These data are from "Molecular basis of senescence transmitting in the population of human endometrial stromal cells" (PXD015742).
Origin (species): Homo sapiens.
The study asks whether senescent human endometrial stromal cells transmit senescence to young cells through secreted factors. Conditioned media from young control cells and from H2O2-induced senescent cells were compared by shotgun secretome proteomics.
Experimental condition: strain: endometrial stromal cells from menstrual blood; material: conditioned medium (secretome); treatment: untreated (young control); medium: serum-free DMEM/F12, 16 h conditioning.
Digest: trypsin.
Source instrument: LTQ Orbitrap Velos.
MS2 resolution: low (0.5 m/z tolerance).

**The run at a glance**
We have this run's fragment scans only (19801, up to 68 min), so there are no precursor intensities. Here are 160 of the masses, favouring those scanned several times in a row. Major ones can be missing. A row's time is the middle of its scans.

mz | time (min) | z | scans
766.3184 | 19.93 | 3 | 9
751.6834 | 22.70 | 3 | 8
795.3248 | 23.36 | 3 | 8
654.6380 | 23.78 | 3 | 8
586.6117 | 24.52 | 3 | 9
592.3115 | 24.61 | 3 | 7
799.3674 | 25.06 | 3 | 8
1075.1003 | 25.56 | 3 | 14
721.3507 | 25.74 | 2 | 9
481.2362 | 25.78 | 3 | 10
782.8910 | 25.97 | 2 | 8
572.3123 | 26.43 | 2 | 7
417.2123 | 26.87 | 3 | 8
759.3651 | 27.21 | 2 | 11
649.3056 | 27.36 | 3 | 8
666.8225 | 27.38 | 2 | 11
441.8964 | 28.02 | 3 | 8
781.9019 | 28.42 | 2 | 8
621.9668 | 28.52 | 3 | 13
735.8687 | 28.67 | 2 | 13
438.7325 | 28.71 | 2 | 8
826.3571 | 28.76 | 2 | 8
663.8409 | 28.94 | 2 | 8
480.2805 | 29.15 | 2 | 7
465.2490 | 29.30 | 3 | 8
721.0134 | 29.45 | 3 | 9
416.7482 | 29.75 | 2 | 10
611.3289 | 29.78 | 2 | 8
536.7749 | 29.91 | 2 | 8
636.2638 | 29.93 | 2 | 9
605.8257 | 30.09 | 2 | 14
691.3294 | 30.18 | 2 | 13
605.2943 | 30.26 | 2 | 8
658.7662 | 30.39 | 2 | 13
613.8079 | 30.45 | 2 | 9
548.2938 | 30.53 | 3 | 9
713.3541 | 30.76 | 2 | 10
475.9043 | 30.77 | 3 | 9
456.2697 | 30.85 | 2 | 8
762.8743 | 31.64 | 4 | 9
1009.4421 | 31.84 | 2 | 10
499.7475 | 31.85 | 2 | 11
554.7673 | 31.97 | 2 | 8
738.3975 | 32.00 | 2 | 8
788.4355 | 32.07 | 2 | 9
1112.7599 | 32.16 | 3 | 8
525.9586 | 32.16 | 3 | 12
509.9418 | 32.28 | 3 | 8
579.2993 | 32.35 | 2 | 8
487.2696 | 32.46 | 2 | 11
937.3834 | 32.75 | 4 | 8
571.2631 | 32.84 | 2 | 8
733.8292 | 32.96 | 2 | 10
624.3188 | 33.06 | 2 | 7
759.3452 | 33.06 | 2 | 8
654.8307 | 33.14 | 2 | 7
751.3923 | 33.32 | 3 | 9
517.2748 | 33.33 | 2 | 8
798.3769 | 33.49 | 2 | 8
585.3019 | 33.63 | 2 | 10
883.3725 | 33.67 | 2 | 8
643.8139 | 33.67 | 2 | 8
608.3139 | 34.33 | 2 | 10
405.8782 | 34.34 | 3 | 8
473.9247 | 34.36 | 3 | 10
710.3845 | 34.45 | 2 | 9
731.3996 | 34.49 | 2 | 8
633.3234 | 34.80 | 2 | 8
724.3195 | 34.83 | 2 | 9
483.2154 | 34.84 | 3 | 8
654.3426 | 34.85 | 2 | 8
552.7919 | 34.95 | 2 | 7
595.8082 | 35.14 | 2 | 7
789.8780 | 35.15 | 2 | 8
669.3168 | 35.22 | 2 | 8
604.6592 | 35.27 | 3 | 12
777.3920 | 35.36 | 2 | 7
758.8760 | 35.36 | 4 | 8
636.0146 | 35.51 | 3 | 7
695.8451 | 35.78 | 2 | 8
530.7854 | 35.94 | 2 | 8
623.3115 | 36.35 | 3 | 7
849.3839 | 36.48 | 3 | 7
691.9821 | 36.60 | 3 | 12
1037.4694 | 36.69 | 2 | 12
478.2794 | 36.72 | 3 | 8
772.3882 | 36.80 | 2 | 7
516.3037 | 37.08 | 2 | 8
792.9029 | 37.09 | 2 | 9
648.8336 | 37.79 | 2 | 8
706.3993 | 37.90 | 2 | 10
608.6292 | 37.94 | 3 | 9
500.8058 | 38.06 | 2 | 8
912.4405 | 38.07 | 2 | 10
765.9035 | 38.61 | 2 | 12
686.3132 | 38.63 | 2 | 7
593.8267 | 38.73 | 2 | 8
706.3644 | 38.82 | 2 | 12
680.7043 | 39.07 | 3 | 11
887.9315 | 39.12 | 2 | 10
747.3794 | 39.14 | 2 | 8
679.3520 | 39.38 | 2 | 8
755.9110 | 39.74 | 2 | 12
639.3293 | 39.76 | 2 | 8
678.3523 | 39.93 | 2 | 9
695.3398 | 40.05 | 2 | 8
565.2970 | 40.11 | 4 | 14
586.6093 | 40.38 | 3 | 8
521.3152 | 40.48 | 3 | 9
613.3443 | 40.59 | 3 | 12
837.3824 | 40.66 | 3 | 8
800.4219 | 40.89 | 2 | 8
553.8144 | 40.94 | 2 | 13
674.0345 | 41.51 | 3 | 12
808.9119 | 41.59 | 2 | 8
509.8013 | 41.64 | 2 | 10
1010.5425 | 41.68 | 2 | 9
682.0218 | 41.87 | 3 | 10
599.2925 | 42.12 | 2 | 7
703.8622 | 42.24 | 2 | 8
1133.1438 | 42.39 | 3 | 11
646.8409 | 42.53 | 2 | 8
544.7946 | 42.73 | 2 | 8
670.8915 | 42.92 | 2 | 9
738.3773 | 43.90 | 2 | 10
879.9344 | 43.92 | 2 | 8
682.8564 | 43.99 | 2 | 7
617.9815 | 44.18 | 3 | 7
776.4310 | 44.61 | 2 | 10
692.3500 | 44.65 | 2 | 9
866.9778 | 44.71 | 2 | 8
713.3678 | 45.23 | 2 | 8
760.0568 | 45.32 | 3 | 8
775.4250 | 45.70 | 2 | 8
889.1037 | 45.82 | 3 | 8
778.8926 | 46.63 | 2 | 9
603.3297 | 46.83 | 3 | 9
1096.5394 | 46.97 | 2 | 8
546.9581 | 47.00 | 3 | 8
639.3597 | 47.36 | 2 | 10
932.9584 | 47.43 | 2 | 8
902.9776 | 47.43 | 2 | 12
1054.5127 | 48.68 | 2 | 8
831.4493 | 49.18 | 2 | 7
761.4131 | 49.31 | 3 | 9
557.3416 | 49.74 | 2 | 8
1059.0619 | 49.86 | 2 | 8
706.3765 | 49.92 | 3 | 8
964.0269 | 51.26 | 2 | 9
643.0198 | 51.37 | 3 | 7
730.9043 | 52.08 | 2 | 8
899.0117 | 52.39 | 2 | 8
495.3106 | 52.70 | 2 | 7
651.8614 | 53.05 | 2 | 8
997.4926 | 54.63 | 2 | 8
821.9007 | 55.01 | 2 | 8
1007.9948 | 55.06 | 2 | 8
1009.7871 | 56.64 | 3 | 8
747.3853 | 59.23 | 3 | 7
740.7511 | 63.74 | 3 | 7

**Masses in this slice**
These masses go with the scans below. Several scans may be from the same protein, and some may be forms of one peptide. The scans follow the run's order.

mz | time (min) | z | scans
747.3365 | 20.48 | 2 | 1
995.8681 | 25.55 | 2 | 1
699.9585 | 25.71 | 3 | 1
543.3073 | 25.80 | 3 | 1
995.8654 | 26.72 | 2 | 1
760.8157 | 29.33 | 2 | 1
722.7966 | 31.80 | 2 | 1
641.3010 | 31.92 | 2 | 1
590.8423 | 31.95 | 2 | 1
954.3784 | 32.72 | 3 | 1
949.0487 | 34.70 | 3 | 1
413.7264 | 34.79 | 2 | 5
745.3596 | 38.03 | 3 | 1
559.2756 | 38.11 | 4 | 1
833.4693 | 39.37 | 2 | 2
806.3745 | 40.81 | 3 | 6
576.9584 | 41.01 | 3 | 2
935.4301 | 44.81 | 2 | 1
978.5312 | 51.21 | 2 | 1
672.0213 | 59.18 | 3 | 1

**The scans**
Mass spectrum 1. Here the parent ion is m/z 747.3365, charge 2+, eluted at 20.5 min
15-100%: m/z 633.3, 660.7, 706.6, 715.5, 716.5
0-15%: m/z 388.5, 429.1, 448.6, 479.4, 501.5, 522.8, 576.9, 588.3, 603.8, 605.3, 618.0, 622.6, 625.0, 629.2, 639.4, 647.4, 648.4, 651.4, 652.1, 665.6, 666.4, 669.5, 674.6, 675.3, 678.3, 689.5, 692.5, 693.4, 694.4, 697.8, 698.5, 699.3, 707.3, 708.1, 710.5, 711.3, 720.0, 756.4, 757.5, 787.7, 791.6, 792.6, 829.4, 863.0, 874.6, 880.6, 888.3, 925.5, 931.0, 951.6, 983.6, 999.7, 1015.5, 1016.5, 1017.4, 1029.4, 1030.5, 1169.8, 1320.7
Possible identities:
#1 VGQGHC(+57.02)VSGM(+15.99)GFNK [confident, 99%]
Protein: Fibrillin-2 (FBN2, P35556)
Annotated peaks: {"639.4": "b6", "674.6": "b13^2", "576.9": "y10^2", "1015.5": "y9", "710.5": "a7", "669.5": "y6 or y12^2", "697.8": "y13^2", "1016.5": "y9 M+1", "756.4": "y7", "479.4": "b5", "1029.4": "b10", "651.4": "y6-H2O"}

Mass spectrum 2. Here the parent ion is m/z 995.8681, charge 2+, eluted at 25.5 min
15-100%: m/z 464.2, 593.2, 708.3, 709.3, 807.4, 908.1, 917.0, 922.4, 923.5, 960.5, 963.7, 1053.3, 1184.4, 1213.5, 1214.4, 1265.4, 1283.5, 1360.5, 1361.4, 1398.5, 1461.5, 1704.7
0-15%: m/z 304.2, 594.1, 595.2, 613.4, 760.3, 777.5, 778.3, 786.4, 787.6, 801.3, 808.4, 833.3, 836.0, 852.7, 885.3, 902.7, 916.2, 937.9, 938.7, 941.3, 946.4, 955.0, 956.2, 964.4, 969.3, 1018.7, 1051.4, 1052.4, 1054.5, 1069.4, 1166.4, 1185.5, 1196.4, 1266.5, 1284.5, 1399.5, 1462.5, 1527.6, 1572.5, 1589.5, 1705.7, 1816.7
Possible identities:
#1 ASQDQTM(+15.99)C(+57.02)MDVDEC(+57.02)ER [confident, 99%]
Protein: Fibrillin-2 (FBN2, P35556)
Annotated peaks: {"708.3": "y5", "922.4": "y7", "1213.5": "y9", "807.4": "y6", "1360.5": "y10", "593.2": "y4", "709.3": "y5 M+1", "1283.5": "b11", "1265.4": "b11-H2O", "908.1": "y14-H2O^2", "1398.5": "b12", "1461.5": "y11", "1214.4": "y9 M+1", "923.5": "y7 M+1", "1053.3": "y8", "464.2": "y3", "1361.4": "y10 M+1", "1184.4": "b10", "960.5": "y15^2", "1704.7": "y13", "917.0": "y14^2", "1462.5": "y11 M+1", "1399.5": "b12 M+1", "1705.7": "y13 M+1", "786.4": "y12-H2O^2", "1185.5": "b10 M+1", "808.4": "y6 M+1", "1284.5": "b11 M+1", "1069.4": "b9", "1196.4": "y9-NH3", "1054.5": "y8 M+1", "613.4": "b6-H2O", "852.7": "y13^2", "760.3": "b7-H2O", "1052.4": "b9-NH3", "1166.4": "b10-H2O", "1527.6": "b13", "1051.4": "b9-H2O", "778.3": "b7", "1572.5": "y12-NH3", "1816.7": "b15", "304.2": "y2", "594.1": "y4 M+1", "1589.5": "y12"}

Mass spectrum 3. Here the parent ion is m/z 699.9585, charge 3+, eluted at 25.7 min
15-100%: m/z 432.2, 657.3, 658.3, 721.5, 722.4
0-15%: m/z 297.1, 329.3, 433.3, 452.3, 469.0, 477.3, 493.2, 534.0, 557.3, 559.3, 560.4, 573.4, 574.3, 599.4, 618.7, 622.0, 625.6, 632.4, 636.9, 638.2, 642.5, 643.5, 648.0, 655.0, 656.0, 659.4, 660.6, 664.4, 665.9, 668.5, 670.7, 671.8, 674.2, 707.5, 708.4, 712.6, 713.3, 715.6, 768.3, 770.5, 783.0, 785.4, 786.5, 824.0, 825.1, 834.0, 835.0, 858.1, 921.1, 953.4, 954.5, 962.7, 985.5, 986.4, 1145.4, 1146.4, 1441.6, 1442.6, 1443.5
Possible identities:
#1 AWGHPC(+57.02)EM(+15.99)C(+57.02)PAQPQPC(+57.02)R [confident, 99%]
Protein: Fibrillin-2 (FBN2, P35556)
Annotated peaks: {"657.3": "y5", "721.5": "b12^2", "658.3": "y5 M+1", "432.2": "y3", "834.0": "b14^2", "1145.4": "b9", "785.4": "y6", "477.3": "y8^2", "573.4": "b9^2", "953.4": "y8", "824.0": "y13^2", "1146.4": "b9 M+1", "768.3": "y6-NH3", "985.5": "b8", "786.5": "y6 M+1", "1441.6": "b12", "954.5": "y8 M+1", "452.3": "b4", "1442.6": "b12 M+1", "986.4": "b8 M+1", "557.3": "y9^2", "493.2": "b8^2", "297.1": "b3-H2O", "433.3": "y3 M+1"}

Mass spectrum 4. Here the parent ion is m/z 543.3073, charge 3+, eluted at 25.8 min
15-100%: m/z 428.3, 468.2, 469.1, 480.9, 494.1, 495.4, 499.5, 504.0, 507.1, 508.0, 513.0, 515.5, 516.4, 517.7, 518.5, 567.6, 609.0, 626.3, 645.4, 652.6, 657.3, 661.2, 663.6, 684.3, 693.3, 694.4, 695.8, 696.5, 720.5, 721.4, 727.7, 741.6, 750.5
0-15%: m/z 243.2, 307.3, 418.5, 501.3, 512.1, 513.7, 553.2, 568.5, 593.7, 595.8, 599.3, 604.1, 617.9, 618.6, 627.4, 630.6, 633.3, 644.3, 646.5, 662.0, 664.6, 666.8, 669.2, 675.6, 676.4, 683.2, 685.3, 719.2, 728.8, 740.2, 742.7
Possible identities:
#1 GRRPGVGVGVVVTSC(+57.02)K [confident, 99%]
Protein: Nucleotide triphosphate diphosphatase NUDT15 (NUDT15, Q9NV35)
Annotated peaks: {"517.7": "b11^2", "741.6": "b15^2", "567.6": "b12^2", "495.4": "y4", "693.3": "y6", "617.9": "b13^2", "307.3": "y2"}

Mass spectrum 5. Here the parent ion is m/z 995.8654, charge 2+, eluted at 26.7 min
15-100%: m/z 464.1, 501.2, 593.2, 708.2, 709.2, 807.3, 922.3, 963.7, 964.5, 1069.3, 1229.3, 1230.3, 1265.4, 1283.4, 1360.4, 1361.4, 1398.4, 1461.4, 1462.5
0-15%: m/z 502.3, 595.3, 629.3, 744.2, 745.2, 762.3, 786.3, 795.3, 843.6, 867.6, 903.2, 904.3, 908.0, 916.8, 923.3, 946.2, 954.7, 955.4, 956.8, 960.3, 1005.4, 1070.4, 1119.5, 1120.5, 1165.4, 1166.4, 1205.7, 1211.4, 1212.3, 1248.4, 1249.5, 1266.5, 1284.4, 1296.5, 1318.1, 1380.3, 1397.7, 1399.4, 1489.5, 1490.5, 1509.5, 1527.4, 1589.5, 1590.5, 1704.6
Same precursor as scan 2. A modification may sit on another residue here, which would move the fragments between the two sites. The peaks in common include scan 2's y5, y6, y10, y11, y12, y13, y14^2 and y15^2.
Possible identities:
#1 ASQDQTMC(+57.02)M(+15.99)DVDEC(+57.02)ER [confident, 99%]
Protein: Fibrillin-2 (FBN2, P35556)
Annotated peaks: {"708.2": "y5", "1229.3": "y9", "1360.4": "y10", "1069.3": "y8", "1461.4": "y11", "922.3": "y7 or b8", "593.2": "y4", "1230.3": "y9 M+1", "1283.4": "b11", "464.1": "y3", "1462.5": "y11 M+1", "807.3": "y6", "1361.4": "y10 M+1", "1398.4": "b12", "709.2": "y5 M+1", "1265.4": "b11-H2O", "744.2": "b7-H2O", "786.3": "y12-H2O^2", "1070.4": "y8 M+1", "1704.6": "y13", "908.0": "y14-H2O^2", "1266.5": "b11-H2O M+1", "1212.3": "y9-NH3", "1589.5": "y12", "960.3": "y15^2", "916.8": "y14^2", "1399.4": "b12 M+1", "1527.4": "b13", "1590.5": "y12 M+1", "762.3": "b7", "1284.4": "b11 M+1", "1509.5": "b13-H2O", "795.3": "y12^2", "1380.3": "b12-H2O", "1211.4": "y9-H2O"}

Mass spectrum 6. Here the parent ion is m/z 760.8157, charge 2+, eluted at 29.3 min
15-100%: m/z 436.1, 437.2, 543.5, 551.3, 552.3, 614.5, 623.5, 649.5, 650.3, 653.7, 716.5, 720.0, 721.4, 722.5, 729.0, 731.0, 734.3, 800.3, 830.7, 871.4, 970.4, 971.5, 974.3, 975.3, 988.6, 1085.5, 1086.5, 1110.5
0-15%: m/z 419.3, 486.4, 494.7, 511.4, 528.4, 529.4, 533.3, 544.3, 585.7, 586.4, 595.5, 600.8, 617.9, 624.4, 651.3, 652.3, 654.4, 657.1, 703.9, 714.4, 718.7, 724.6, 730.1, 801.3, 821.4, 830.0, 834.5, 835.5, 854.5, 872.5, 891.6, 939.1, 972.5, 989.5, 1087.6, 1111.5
Possible identities:
#1 C(+57.02)DC(+57.02)PPGLAVGM(+15.99)DGR [confident, 99%]
Protein: Fibrillin-2 (FBN2, P35556)
Annotated peaks: {"1085.5": "y11", "543.5": "y11^2", "721.4": "y7", "551.3": "y5", "623.5": "y12^2", "436.1": "b3", "1086.5": "y11 M+1", "970.4": "b9", "988.6": "y10", "650.3": "y6", "722.5": "y7 M+1", "800.3": "b7", "552.3": "y5 M+1", "871.4": "b8", "437.2": "b3 M+1", "989.5": "y10 M+1", "891.6": "y9", "651.3": "y6 M+1", "834.5": "y8", "801.3": "b7 M+1", "835.5": "y8 M+1", "872.5": "b8 M+1"}

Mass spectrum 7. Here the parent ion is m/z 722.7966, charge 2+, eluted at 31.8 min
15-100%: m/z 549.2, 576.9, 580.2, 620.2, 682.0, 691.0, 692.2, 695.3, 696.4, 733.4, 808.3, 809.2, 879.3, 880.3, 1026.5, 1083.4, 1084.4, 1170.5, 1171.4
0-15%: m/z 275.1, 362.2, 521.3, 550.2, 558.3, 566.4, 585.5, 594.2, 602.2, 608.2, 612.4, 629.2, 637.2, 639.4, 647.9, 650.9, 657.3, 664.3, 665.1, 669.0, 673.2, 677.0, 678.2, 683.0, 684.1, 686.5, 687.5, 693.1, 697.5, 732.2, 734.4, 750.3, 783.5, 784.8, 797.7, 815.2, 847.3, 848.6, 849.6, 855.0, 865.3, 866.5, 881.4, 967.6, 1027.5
Possible identities:
#1 C(+57.02)NSGFALDM(+15.99)EER [confident, 99%]
Protein: Fibrillin-2 (FBN2, P35556)
Annotated peaks: {"695.3": "y5", "879.3": "y7", "808.3": "y6", "1170.5": "y10", "880.3": "y7 M+1", "1083.4": "y9", "696.4": "y5 M+1", "580.2": "y4", "620.2": "b6-NH3", "809.2": "y6 M+1", "549.2": "b5-NH3", "1026.5": "y8", "1084.4": "y9 M+1", "1171.4": "y10 M+1", "1027.5": "y8 M+1", "847.3": "b8-H2O", "865.3": "b8", "637.2": "b6", "275.1": "b2", "750.3": "b7", "362.2": "b3", "732.2": "b7-H2O"}

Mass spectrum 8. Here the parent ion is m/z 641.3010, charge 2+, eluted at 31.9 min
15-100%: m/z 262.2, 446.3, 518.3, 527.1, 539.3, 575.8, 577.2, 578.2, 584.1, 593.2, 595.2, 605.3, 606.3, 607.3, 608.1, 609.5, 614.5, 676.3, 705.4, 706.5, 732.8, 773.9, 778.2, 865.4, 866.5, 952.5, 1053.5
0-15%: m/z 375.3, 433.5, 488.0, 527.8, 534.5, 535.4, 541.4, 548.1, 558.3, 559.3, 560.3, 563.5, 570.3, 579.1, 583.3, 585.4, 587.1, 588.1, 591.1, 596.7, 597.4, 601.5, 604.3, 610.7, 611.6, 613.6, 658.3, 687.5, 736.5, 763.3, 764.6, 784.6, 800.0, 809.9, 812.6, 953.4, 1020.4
Possible identities:
#1 IDTSC(+57.02)VC(+57.02)ALSR [confident, 99%]
Protein: Neurotrophin-3 (NTF3, P20783)
Annotated peaks: {"606.3": "y5", "705.4": "y6", "518.3": "y9-H2O^2", "527.1": "y9^2", "865.4": "y7", "952.5": "y8", "446.3": "y4", "607.3": "y5 M+1", "262.2": "y2", "1053.5": "y9", "706.5": "y6 M+1", "676.3": "b6", "577.2": "b5", "866.5": "y7 M+1", "559.3": "b5-H2O", "658.3": "b6-H2O", "1020.4": "b9", "375.3": "y3", "953.4": "y8 M+1"}

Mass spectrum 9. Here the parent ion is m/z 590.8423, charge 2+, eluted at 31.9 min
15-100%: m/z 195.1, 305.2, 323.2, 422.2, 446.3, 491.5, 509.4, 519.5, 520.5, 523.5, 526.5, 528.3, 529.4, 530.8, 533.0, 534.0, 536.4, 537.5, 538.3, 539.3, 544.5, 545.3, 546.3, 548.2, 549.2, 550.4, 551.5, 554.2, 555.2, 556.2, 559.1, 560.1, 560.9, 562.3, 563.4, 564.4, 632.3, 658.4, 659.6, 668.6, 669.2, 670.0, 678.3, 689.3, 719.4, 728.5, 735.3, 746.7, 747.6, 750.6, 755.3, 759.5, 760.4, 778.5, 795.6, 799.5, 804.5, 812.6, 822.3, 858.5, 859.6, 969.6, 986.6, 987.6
Possible identities:
#1 GHQVTVLGEIK [fairly confident, 90%]
Protein: Neurotrophin-3 (NTF3, P20783)
Annotated peaks: {"986.6": "y9", "759.5": "y7", "858.5": "y8", "987.6": "y9 M+1", "195.1": "b2", "658.4": "y6", "562.3": "y10^2", "323.2": "b3", "859.6": "y8 M+1", "760.4": "y7 M+1", "446.3": "y4", "422.2": "b4", "735.3": "b7", "305.2": "b3-H2O"}

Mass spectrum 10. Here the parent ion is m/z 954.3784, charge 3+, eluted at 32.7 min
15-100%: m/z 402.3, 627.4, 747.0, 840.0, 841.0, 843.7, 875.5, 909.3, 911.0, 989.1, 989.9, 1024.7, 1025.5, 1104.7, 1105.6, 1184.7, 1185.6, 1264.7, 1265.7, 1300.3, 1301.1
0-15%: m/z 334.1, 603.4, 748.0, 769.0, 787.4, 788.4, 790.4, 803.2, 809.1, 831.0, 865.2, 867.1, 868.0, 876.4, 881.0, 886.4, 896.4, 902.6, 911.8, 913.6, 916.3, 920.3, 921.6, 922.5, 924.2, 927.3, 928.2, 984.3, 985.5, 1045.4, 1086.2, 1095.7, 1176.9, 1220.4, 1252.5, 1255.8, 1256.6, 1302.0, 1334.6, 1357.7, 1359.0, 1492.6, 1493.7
Possible identities:
#1 M(+15.99)DAC(+57.02)C(+57.02)C(+57.02)AVGAAWGTEC(+57.02)EEC(+57.02)PKPGTK [confident, 99%]
Protein: Fibrillin-2 (FBN2, P35556)
Annotated peaks: {"1184.7": "y21^2", "1264.7": "y22^2", "1024.7": "y19^2", "1300.3": "y23^2", "1104.7": "y20^2", "840.0": "y14^2", "747.0": "y13^2", "875.5": "y15^2", "989.1": "y18^2", "911.0": "y16^2", "843.7": "y22^3", "627.4": "y6", "402.3": "y4", "909.3": "b16^2", "831.0": "y14-H2O^2", "1492.6": "y13", "916.3": "y8", "1255.8": "y22-H2O^2", "334.1": "b3", "603.4": "y10^2", "1095.7": "y20-H2O^2", "1493.7": "y13 M+1", "790.4": "y21^3", "1334.6": "y11", "787.4": "y7", "1045.4": "y9", "984.3": "b8", "1357.7": "y24^2"}

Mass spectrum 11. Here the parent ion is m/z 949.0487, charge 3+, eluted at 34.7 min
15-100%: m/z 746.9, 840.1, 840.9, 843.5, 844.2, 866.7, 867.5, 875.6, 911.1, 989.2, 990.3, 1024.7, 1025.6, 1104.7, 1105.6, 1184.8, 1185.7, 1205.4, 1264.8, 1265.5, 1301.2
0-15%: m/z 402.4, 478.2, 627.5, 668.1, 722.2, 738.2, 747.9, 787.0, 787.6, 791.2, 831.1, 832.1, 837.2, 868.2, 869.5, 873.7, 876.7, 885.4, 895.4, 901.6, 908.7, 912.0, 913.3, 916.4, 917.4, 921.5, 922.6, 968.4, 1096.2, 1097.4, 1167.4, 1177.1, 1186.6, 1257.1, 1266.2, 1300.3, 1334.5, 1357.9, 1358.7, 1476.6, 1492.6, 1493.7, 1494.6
Relative to scan 10, the neutral mass is about 15.99 Da lighter. The peaks in common include scan 10's y16^2, y18^2, y19^2, y20^2, y21^2, y22^2, y23^2 and y24^2. Moved by the same mass: that scan's b8 to 968.4.
Possible identities:
#1 MDAC(+57.02)C(+57.02)C(+57.02)AVGAAWGTEC(+57.02)EEC(+57.02)PKPGTK [confident, 99%]
Protein: Fibrillin-2 (FBN2, P35556)
Annotated peaks: {"1184.8": "y21^2", "1104.7": "y20^2", "989.2": "y18^2", "875.6": "y15^2", "840.1": "y14^2", "1024.7": "y19^2", "911.1": "y16^2", "1264.8": "y22^2", "746.9": "y13^2", "866.7": "y15-H2O^2", "787.6": "y7", "869.5": "b7", "627.5": "y6", "1300.3": "y23^2", "1492.6": "y13", "402.4": "y4", "1357.9": "y24^2", "916.4": "y8", "478.2": "b4", "968.4": "b8", "738.2": "y13-H2O^2", "668.1": "y11^2", "831.1": "y14-H2O^2"}

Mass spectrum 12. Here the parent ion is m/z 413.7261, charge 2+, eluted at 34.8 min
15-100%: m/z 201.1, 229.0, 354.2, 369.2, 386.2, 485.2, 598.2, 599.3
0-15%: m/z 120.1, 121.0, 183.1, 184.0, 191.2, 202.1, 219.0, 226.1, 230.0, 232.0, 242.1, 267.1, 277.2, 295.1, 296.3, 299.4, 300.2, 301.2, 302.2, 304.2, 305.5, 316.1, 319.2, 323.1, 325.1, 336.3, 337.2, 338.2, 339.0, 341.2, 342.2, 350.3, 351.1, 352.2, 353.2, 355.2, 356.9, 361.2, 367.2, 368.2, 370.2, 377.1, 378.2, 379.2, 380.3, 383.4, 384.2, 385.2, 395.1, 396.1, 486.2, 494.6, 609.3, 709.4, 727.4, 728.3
Possible identities:
#1 VTEQPPR [fairly confident, 90%]
Protein: UDP-glucose:glycoprotein glucosyltransferase 2 (UGGT2, Q9NYU1)
Annotated peaks: {"201.1": "b2", "369.2": "y3", "609.3": "y5-NH3", "727.4": "y6", "370.2": "y3 M+1", "351.1": "y3-H2O", "728.3": "y6 M+1"}

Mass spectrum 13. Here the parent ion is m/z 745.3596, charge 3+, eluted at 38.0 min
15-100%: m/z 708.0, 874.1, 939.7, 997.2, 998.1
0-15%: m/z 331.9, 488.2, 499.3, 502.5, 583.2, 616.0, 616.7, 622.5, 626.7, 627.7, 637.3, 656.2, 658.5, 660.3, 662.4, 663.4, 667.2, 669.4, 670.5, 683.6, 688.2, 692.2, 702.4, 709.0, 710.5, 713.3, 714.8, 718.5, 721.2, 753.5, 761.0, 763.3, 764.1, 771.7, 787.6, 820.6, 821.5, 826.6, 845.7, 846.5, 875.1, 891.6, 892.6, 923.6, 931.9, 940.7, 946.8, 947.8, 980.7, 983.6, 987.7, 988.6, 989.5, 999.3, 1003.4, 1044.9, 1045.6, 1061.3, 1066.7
Possible identities:
#1 LKDMGFQYSC(+57.02)INDYRPVK [confident, 99%]
Protein: ADP-ribosyl cyclase/cyclic ADP-ribose hydrolase 2 (BST1, Q10588)
Annotated peaks: {"997.2": "y16^2", "939.7": "y15^2", "708.0": "y11^2 or y17^3", "874.1": "y14^2", "845.7": "y13^2", "662.4": "y5", "1044.9": "b17^2", "891.6": "y7", "892.6": "y7 M+1", "499.3": "y4", "983.6": "b8", "663.4": "y5 M+1", "488.2": "b4"}

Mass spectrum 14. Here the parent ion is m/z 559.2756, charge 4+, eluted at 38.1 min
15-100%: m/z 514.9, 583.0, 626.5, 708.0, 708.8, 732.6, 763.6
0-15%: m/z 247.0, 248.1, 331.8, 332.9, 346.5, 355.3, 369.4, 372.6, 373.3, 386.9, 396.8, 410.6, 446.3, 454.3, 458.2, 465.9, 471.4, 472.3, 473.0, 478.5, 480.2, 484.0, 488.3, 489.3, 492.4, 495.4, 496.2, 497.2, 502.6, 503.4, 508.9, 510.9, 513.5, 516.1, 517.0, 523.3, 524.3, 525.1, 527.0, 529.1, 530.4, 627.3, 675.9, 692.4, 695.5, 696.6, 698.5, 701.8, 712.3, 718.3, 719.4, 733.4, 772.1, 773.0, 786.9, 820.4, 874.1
Possible identities:
#1 LKDMGFQYSC(+57.02)INDYRPVK [confident, 99%]
Protein: ADP-ribosyl cyclase/cyclic ADP-ribose hydrolase 2 (BST1, Q10588)
Annotated peaks: {"708.0": "y11^2", "626.5": "y10^2", "583.0": "y9^2", "514.9": "y12^3", "331.8": "y5^2", "772.1": "y12^2", "472.3": "y11^3", "410.6": "b7^2", "692.4": "b6", "820.4": "b7", "488.3": "b4"}

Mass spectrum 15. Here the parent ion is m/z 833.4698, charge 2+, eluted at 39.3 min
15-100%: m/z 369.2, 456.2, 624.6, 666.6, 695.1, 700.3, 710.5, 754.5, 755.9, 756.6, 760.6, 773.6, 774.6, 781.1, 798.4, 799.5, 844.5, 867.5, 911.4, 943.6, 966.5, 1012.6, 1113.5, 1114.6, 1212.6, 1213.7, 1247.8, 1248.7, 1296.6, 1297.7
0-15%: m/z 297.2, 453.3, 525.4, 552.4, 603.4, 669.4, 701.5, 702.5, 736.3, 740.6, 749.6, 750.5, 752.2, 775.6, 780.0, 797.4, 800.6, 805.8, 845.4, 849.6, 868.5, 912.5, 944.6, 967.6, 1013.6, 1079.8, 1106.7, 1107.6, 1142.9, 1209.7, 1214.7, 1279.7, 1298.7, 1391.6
Possible identities:
#1 FVGDPALVLNDIHKK [confident, 99%]
Protein: Dystroglycan 1 (DAG1, Q14118)
Annotated peaks: {"624.6": "y11^2", "867.5": "y7", "710.5": "y13^2", "966.5": "y8", "1247.8": "y11", "754.5": "y6", "700.3": "b7", "1248.7": "y11 M+1", "967.6": "y8 M+1", "525.4": "y4", "868.5": "y7 M+1", "1079.8": "y9", "1391.6": "b13"}

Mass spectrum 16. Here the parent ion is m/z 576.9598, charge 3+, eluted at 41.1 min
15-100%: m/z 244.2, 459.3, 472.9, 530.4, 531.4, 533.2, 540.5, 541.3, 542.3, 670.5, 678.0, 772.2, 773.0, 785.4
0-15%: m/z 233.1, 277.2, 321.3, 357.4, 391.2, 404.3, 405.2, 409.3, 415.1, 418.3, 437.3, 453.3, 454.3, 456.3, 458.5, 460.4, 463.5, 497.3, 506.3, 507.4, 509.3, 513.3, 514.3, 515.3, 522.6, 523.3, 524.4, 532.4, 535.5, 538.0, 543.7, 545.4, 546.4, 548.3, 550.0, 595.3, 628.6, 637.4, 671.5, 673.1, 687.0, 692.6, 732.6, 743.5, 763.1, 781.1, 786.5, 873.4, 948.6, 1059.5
Possible identities:
#1 ADPHSLC(+57.02)YDITVIPK [confident, 99%]
Protein: UL16-binding protein 2 (ULBP2, Q9BZM5) (or a close relative)
Annotated peaks: {"772.2": "y13^2", "530.4": "b9^2", "670.5": "y6", "785.4": "y7", "540.5": "y5-NH3", "244.2": "y2", "678.0": "b12-H2O^2", "472.9": "b8^2", "687.0": "b12^2", "948.6": "y8", "637.4": "b11^2", "357.4": "y3", "456.3": "y4", "391.2": "b7^2", "1059.5": "b9", "671.5": "y6 M+1", "786.5": "y7 M+1", "743.5": "b13^2"}

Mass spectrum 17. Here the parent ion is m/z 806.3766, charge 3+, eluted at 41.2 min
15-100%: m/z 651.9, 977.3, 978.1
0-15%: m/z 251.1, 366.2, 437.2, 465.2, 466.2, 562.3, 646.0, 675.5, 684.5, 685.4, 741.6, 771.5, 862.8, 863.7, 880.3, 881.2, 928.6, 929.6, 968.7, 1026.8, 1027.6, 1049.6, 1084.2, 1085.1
Possible identities:
#1 IHNGERPFVC(+57.02)NDC(+57.02)GKAFMHK [fairly confident, 90%]
#2 SYDVPPPPMEPDHPFYSNISK [doubtful, 5%]
Protein: Zinc finger protein 684 (ZNF684, Q5T5D7)
Annotated peaks for the first candidate: {"684.5": "y11^2", "928.6": "b16^2", "1084.2": "y18^2"}

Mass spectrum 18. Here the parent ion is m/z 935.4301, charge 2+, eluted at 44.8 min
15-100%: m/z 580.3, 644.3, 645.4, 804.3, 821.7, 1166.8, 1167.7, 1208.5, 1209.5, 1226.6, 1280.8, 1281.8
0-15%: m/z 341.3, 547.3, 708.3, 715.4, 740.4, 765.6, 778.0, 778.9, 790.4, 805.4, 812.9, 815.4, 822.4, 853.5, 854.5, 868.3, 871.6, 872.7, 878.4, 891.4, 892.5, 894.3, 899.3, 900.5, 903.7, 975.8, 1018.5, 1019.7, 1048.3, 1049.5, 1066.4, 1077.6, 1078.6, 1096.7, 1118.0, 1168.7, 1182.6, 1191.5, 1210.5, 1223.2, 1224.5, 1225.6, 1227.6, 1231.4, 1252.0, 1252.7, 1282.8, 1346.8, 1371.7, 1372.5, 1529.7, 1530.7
Possible identities:
#1 NLIGTFM(+15.99)C(+57.02)IC(+57.02)PPGM(+15.99)AR [confident, 99%]
Protein: Fibrillin-2 (FBN2, P35556)
Annotated peaks: {"644.3": "y6", "804.3": "y7", "1209.5": "b10-NH3", "1226.6": "b10", "645.4": "y6 M+1", "1227.6": "b10 M+1", "1529.7": "y13", "1224.5": "y10", "765.6": "y13^2", "1066.4": "b9", "1371.7": "y11", "1077.6": "y9", "805.4": "y7 M+1", "1210.5": "b10-NH3 M+1", "547.3": "y5", "1530.7": "y13 M+1", "900.5": "y8-NH3", "878.4": "y15^2", "1225.6": "y10 M+1", "1078.6": "y9 M+1", "341.3": "b3"}

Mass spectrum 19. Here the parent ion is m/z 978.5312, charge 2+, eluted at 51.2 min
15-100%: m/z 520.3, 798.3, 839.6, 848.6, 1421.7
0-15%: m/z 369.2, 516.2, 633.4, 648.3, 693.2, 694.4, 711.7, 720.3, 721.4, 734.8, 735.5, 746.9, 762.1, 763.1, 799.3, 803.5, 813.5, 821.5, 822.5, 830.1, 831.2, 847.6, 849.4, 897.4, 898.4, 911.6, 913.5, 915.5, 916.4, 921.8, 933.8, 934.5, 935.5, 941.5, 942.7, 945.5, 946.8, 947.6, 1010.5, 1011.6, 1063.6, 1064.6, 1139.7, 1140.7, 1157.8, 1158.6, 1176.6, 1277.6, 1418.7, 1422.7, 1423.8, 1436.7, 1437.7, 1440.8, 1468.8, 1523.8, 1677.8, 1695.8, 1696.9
Possible identities:
#1 LM(+15.99)PGTYTLEITSIPLYK [fairly confident, 90%]
Protein: Fibrillin-2 (FBN2, P35556)
Annotated peaks: {"848.6": "y15^2", "520.3": "y4", "839.6": "y15-H2O^2", "1695.8": "y15", "1696.9": "y15 M+1", "934.5": "y8", "1063.6": "y9", "821.5": "y7", "1418.7": "b13-H2O", "1176.6": "y10", "633.4": "y5", "1440.8": "y12", "1158.6": "y10-H2O", "720.3": "y6", "1064.6": "y9 M+1", "803.5": "y7-H2O", "935.5": "y8 M+1", "1523.8": "y13-H2O", "1437.7": "b13 M+1", "516.2": "b5", "822.5": "y7 M+1", "1436.7": "b13"}

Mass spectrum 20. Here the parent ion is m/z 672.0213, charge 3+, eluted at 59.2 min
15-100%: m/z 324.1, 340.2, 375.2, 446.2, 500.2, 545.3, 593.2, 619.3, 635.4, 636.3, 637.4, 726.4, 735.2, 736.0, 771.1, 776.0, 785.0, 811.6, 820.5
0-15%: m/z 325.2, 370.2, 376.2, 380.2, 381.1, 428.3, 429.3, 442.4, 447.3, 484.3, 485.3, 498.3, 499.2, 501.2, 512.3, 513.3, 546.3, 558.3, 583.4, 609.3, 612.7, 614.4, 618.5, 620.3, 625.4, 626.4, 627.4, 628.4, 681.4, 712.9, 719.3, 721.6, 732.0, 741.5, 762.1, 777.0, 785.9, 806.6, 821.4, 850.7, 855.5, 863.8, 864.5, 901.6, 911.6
Possible identities:
#1 IFMGLIPYDQSGFVSAIR [fairly confident, 90%]
Protein: Prostate tumor-overexpressed gene 1 protein (PTOV1, Q86YD1)
Annotated peaks: {"446.2": "y4", "785.0": "b14^2", "735.2": "b13^2", "545.3": "y5", "375.2": "y7^2", "776.0": "b14-H2O^2", "447.3": "y4 M+1", "546.3": "y5 M+1", "911.6": "b17-H2O^2"}

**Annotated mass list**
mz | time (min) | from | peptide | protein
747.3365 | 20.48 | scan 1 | VGQGHC(+57.02)VSGM(+15.99)GFNK | FBN2
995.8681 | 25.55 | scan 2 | ASQDQTM(+15.99)C(+57.02)MDVDEC(+57.02)ER | FBN2
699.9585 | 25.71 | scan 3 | AWGHPC(+57.02)EM(+15.99)C(+57.02)PAQPQPC(+57.02)R | FBN2
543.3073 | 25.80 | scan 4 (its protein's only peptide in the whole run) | GRRPGVGVGVVVTSC(+57.02)K | NUDT15 (rests on one peptide)
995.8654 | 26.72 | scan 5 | ASQDQTMC(+57.02)M(+15.99)DVDEC(+57.02)ER | FBN2
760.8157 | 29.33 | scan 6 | C(+57.02)DC(+57.02)PPGLAVGM(+15.99)DGR | FBN2
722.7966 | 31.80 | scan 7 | C(+57.02)NSGFALDM(+15.99)EER | FBN2
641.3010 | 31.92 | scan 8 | IDTSC(+57.02)VC(+57.02)ALSR | NTF3
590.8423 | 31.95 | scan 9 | GHQVTVLGEIK | NTF3
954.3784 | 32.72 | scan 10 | M(+15.99)DAC(+57.02)C(+57.02)C(+57.02)AVGAAWGTEC(+57.02)EEC(+57.02)PKPGTK | FBN2
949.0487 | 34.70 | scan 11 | MDAC(+57.02)C(+57.02)C(+57.02)AVGAAWGTEC(+57.02)EEC(+57.02)PKPGTK | FBN2
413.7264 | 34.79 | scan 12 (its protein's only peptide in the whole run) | VTEQPPR | UGGT2 (rests on one peptide)
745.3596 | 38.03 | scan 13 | LKDMGFQYSC(+57.02)INDYRPVK | BST1
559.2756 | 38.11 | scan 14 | LKDMGFQYSC(+57.02)INDYRPVK | BST1
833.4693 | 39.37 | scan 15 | FVGDPALVLNDIHKK | DAG1
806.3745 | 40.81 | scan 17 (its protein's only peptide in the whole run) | IHNGERPFVC(+57.02)NDC(+57.02)GKAFMHK | ZNF684 (rests on one peptide)
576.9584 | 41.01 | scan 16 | ADPHSLC(+57.02)YDITVIPK | ULBP2 (or a close relative)
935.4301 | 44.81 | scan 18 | NLIGTFM(+15.99)C(+57.02)IC(+57.02)PPGM(+15.99)AR | FBN2
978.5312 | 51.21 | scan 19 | LM(+15.99)PGTYTLEITSIPLYK | FBN2
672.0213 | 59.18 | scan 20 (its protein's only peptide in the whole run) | IFMGLIPYDQSGFVSAIR | PTOV1 (rests on one peptide)

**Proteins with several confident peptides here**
- Scans 1, 2, 3, 5, 6, 7, 10, 11, 18 and 19: 8 peptides of Fibrillin-2 (FBN2, P35556). These scans cover residues 246-262, 682-695, 1022-1046, 1100-1111, 1925-1940, 2314-2329, 2728-2741 and 2863-2879 of its 2912 residues.
- Scans 8 and 9: 2 peptides of Neurotrophin-3 (NTF3, P20783). These scans cover residues 170-180 and 242-252 of its 257 residues.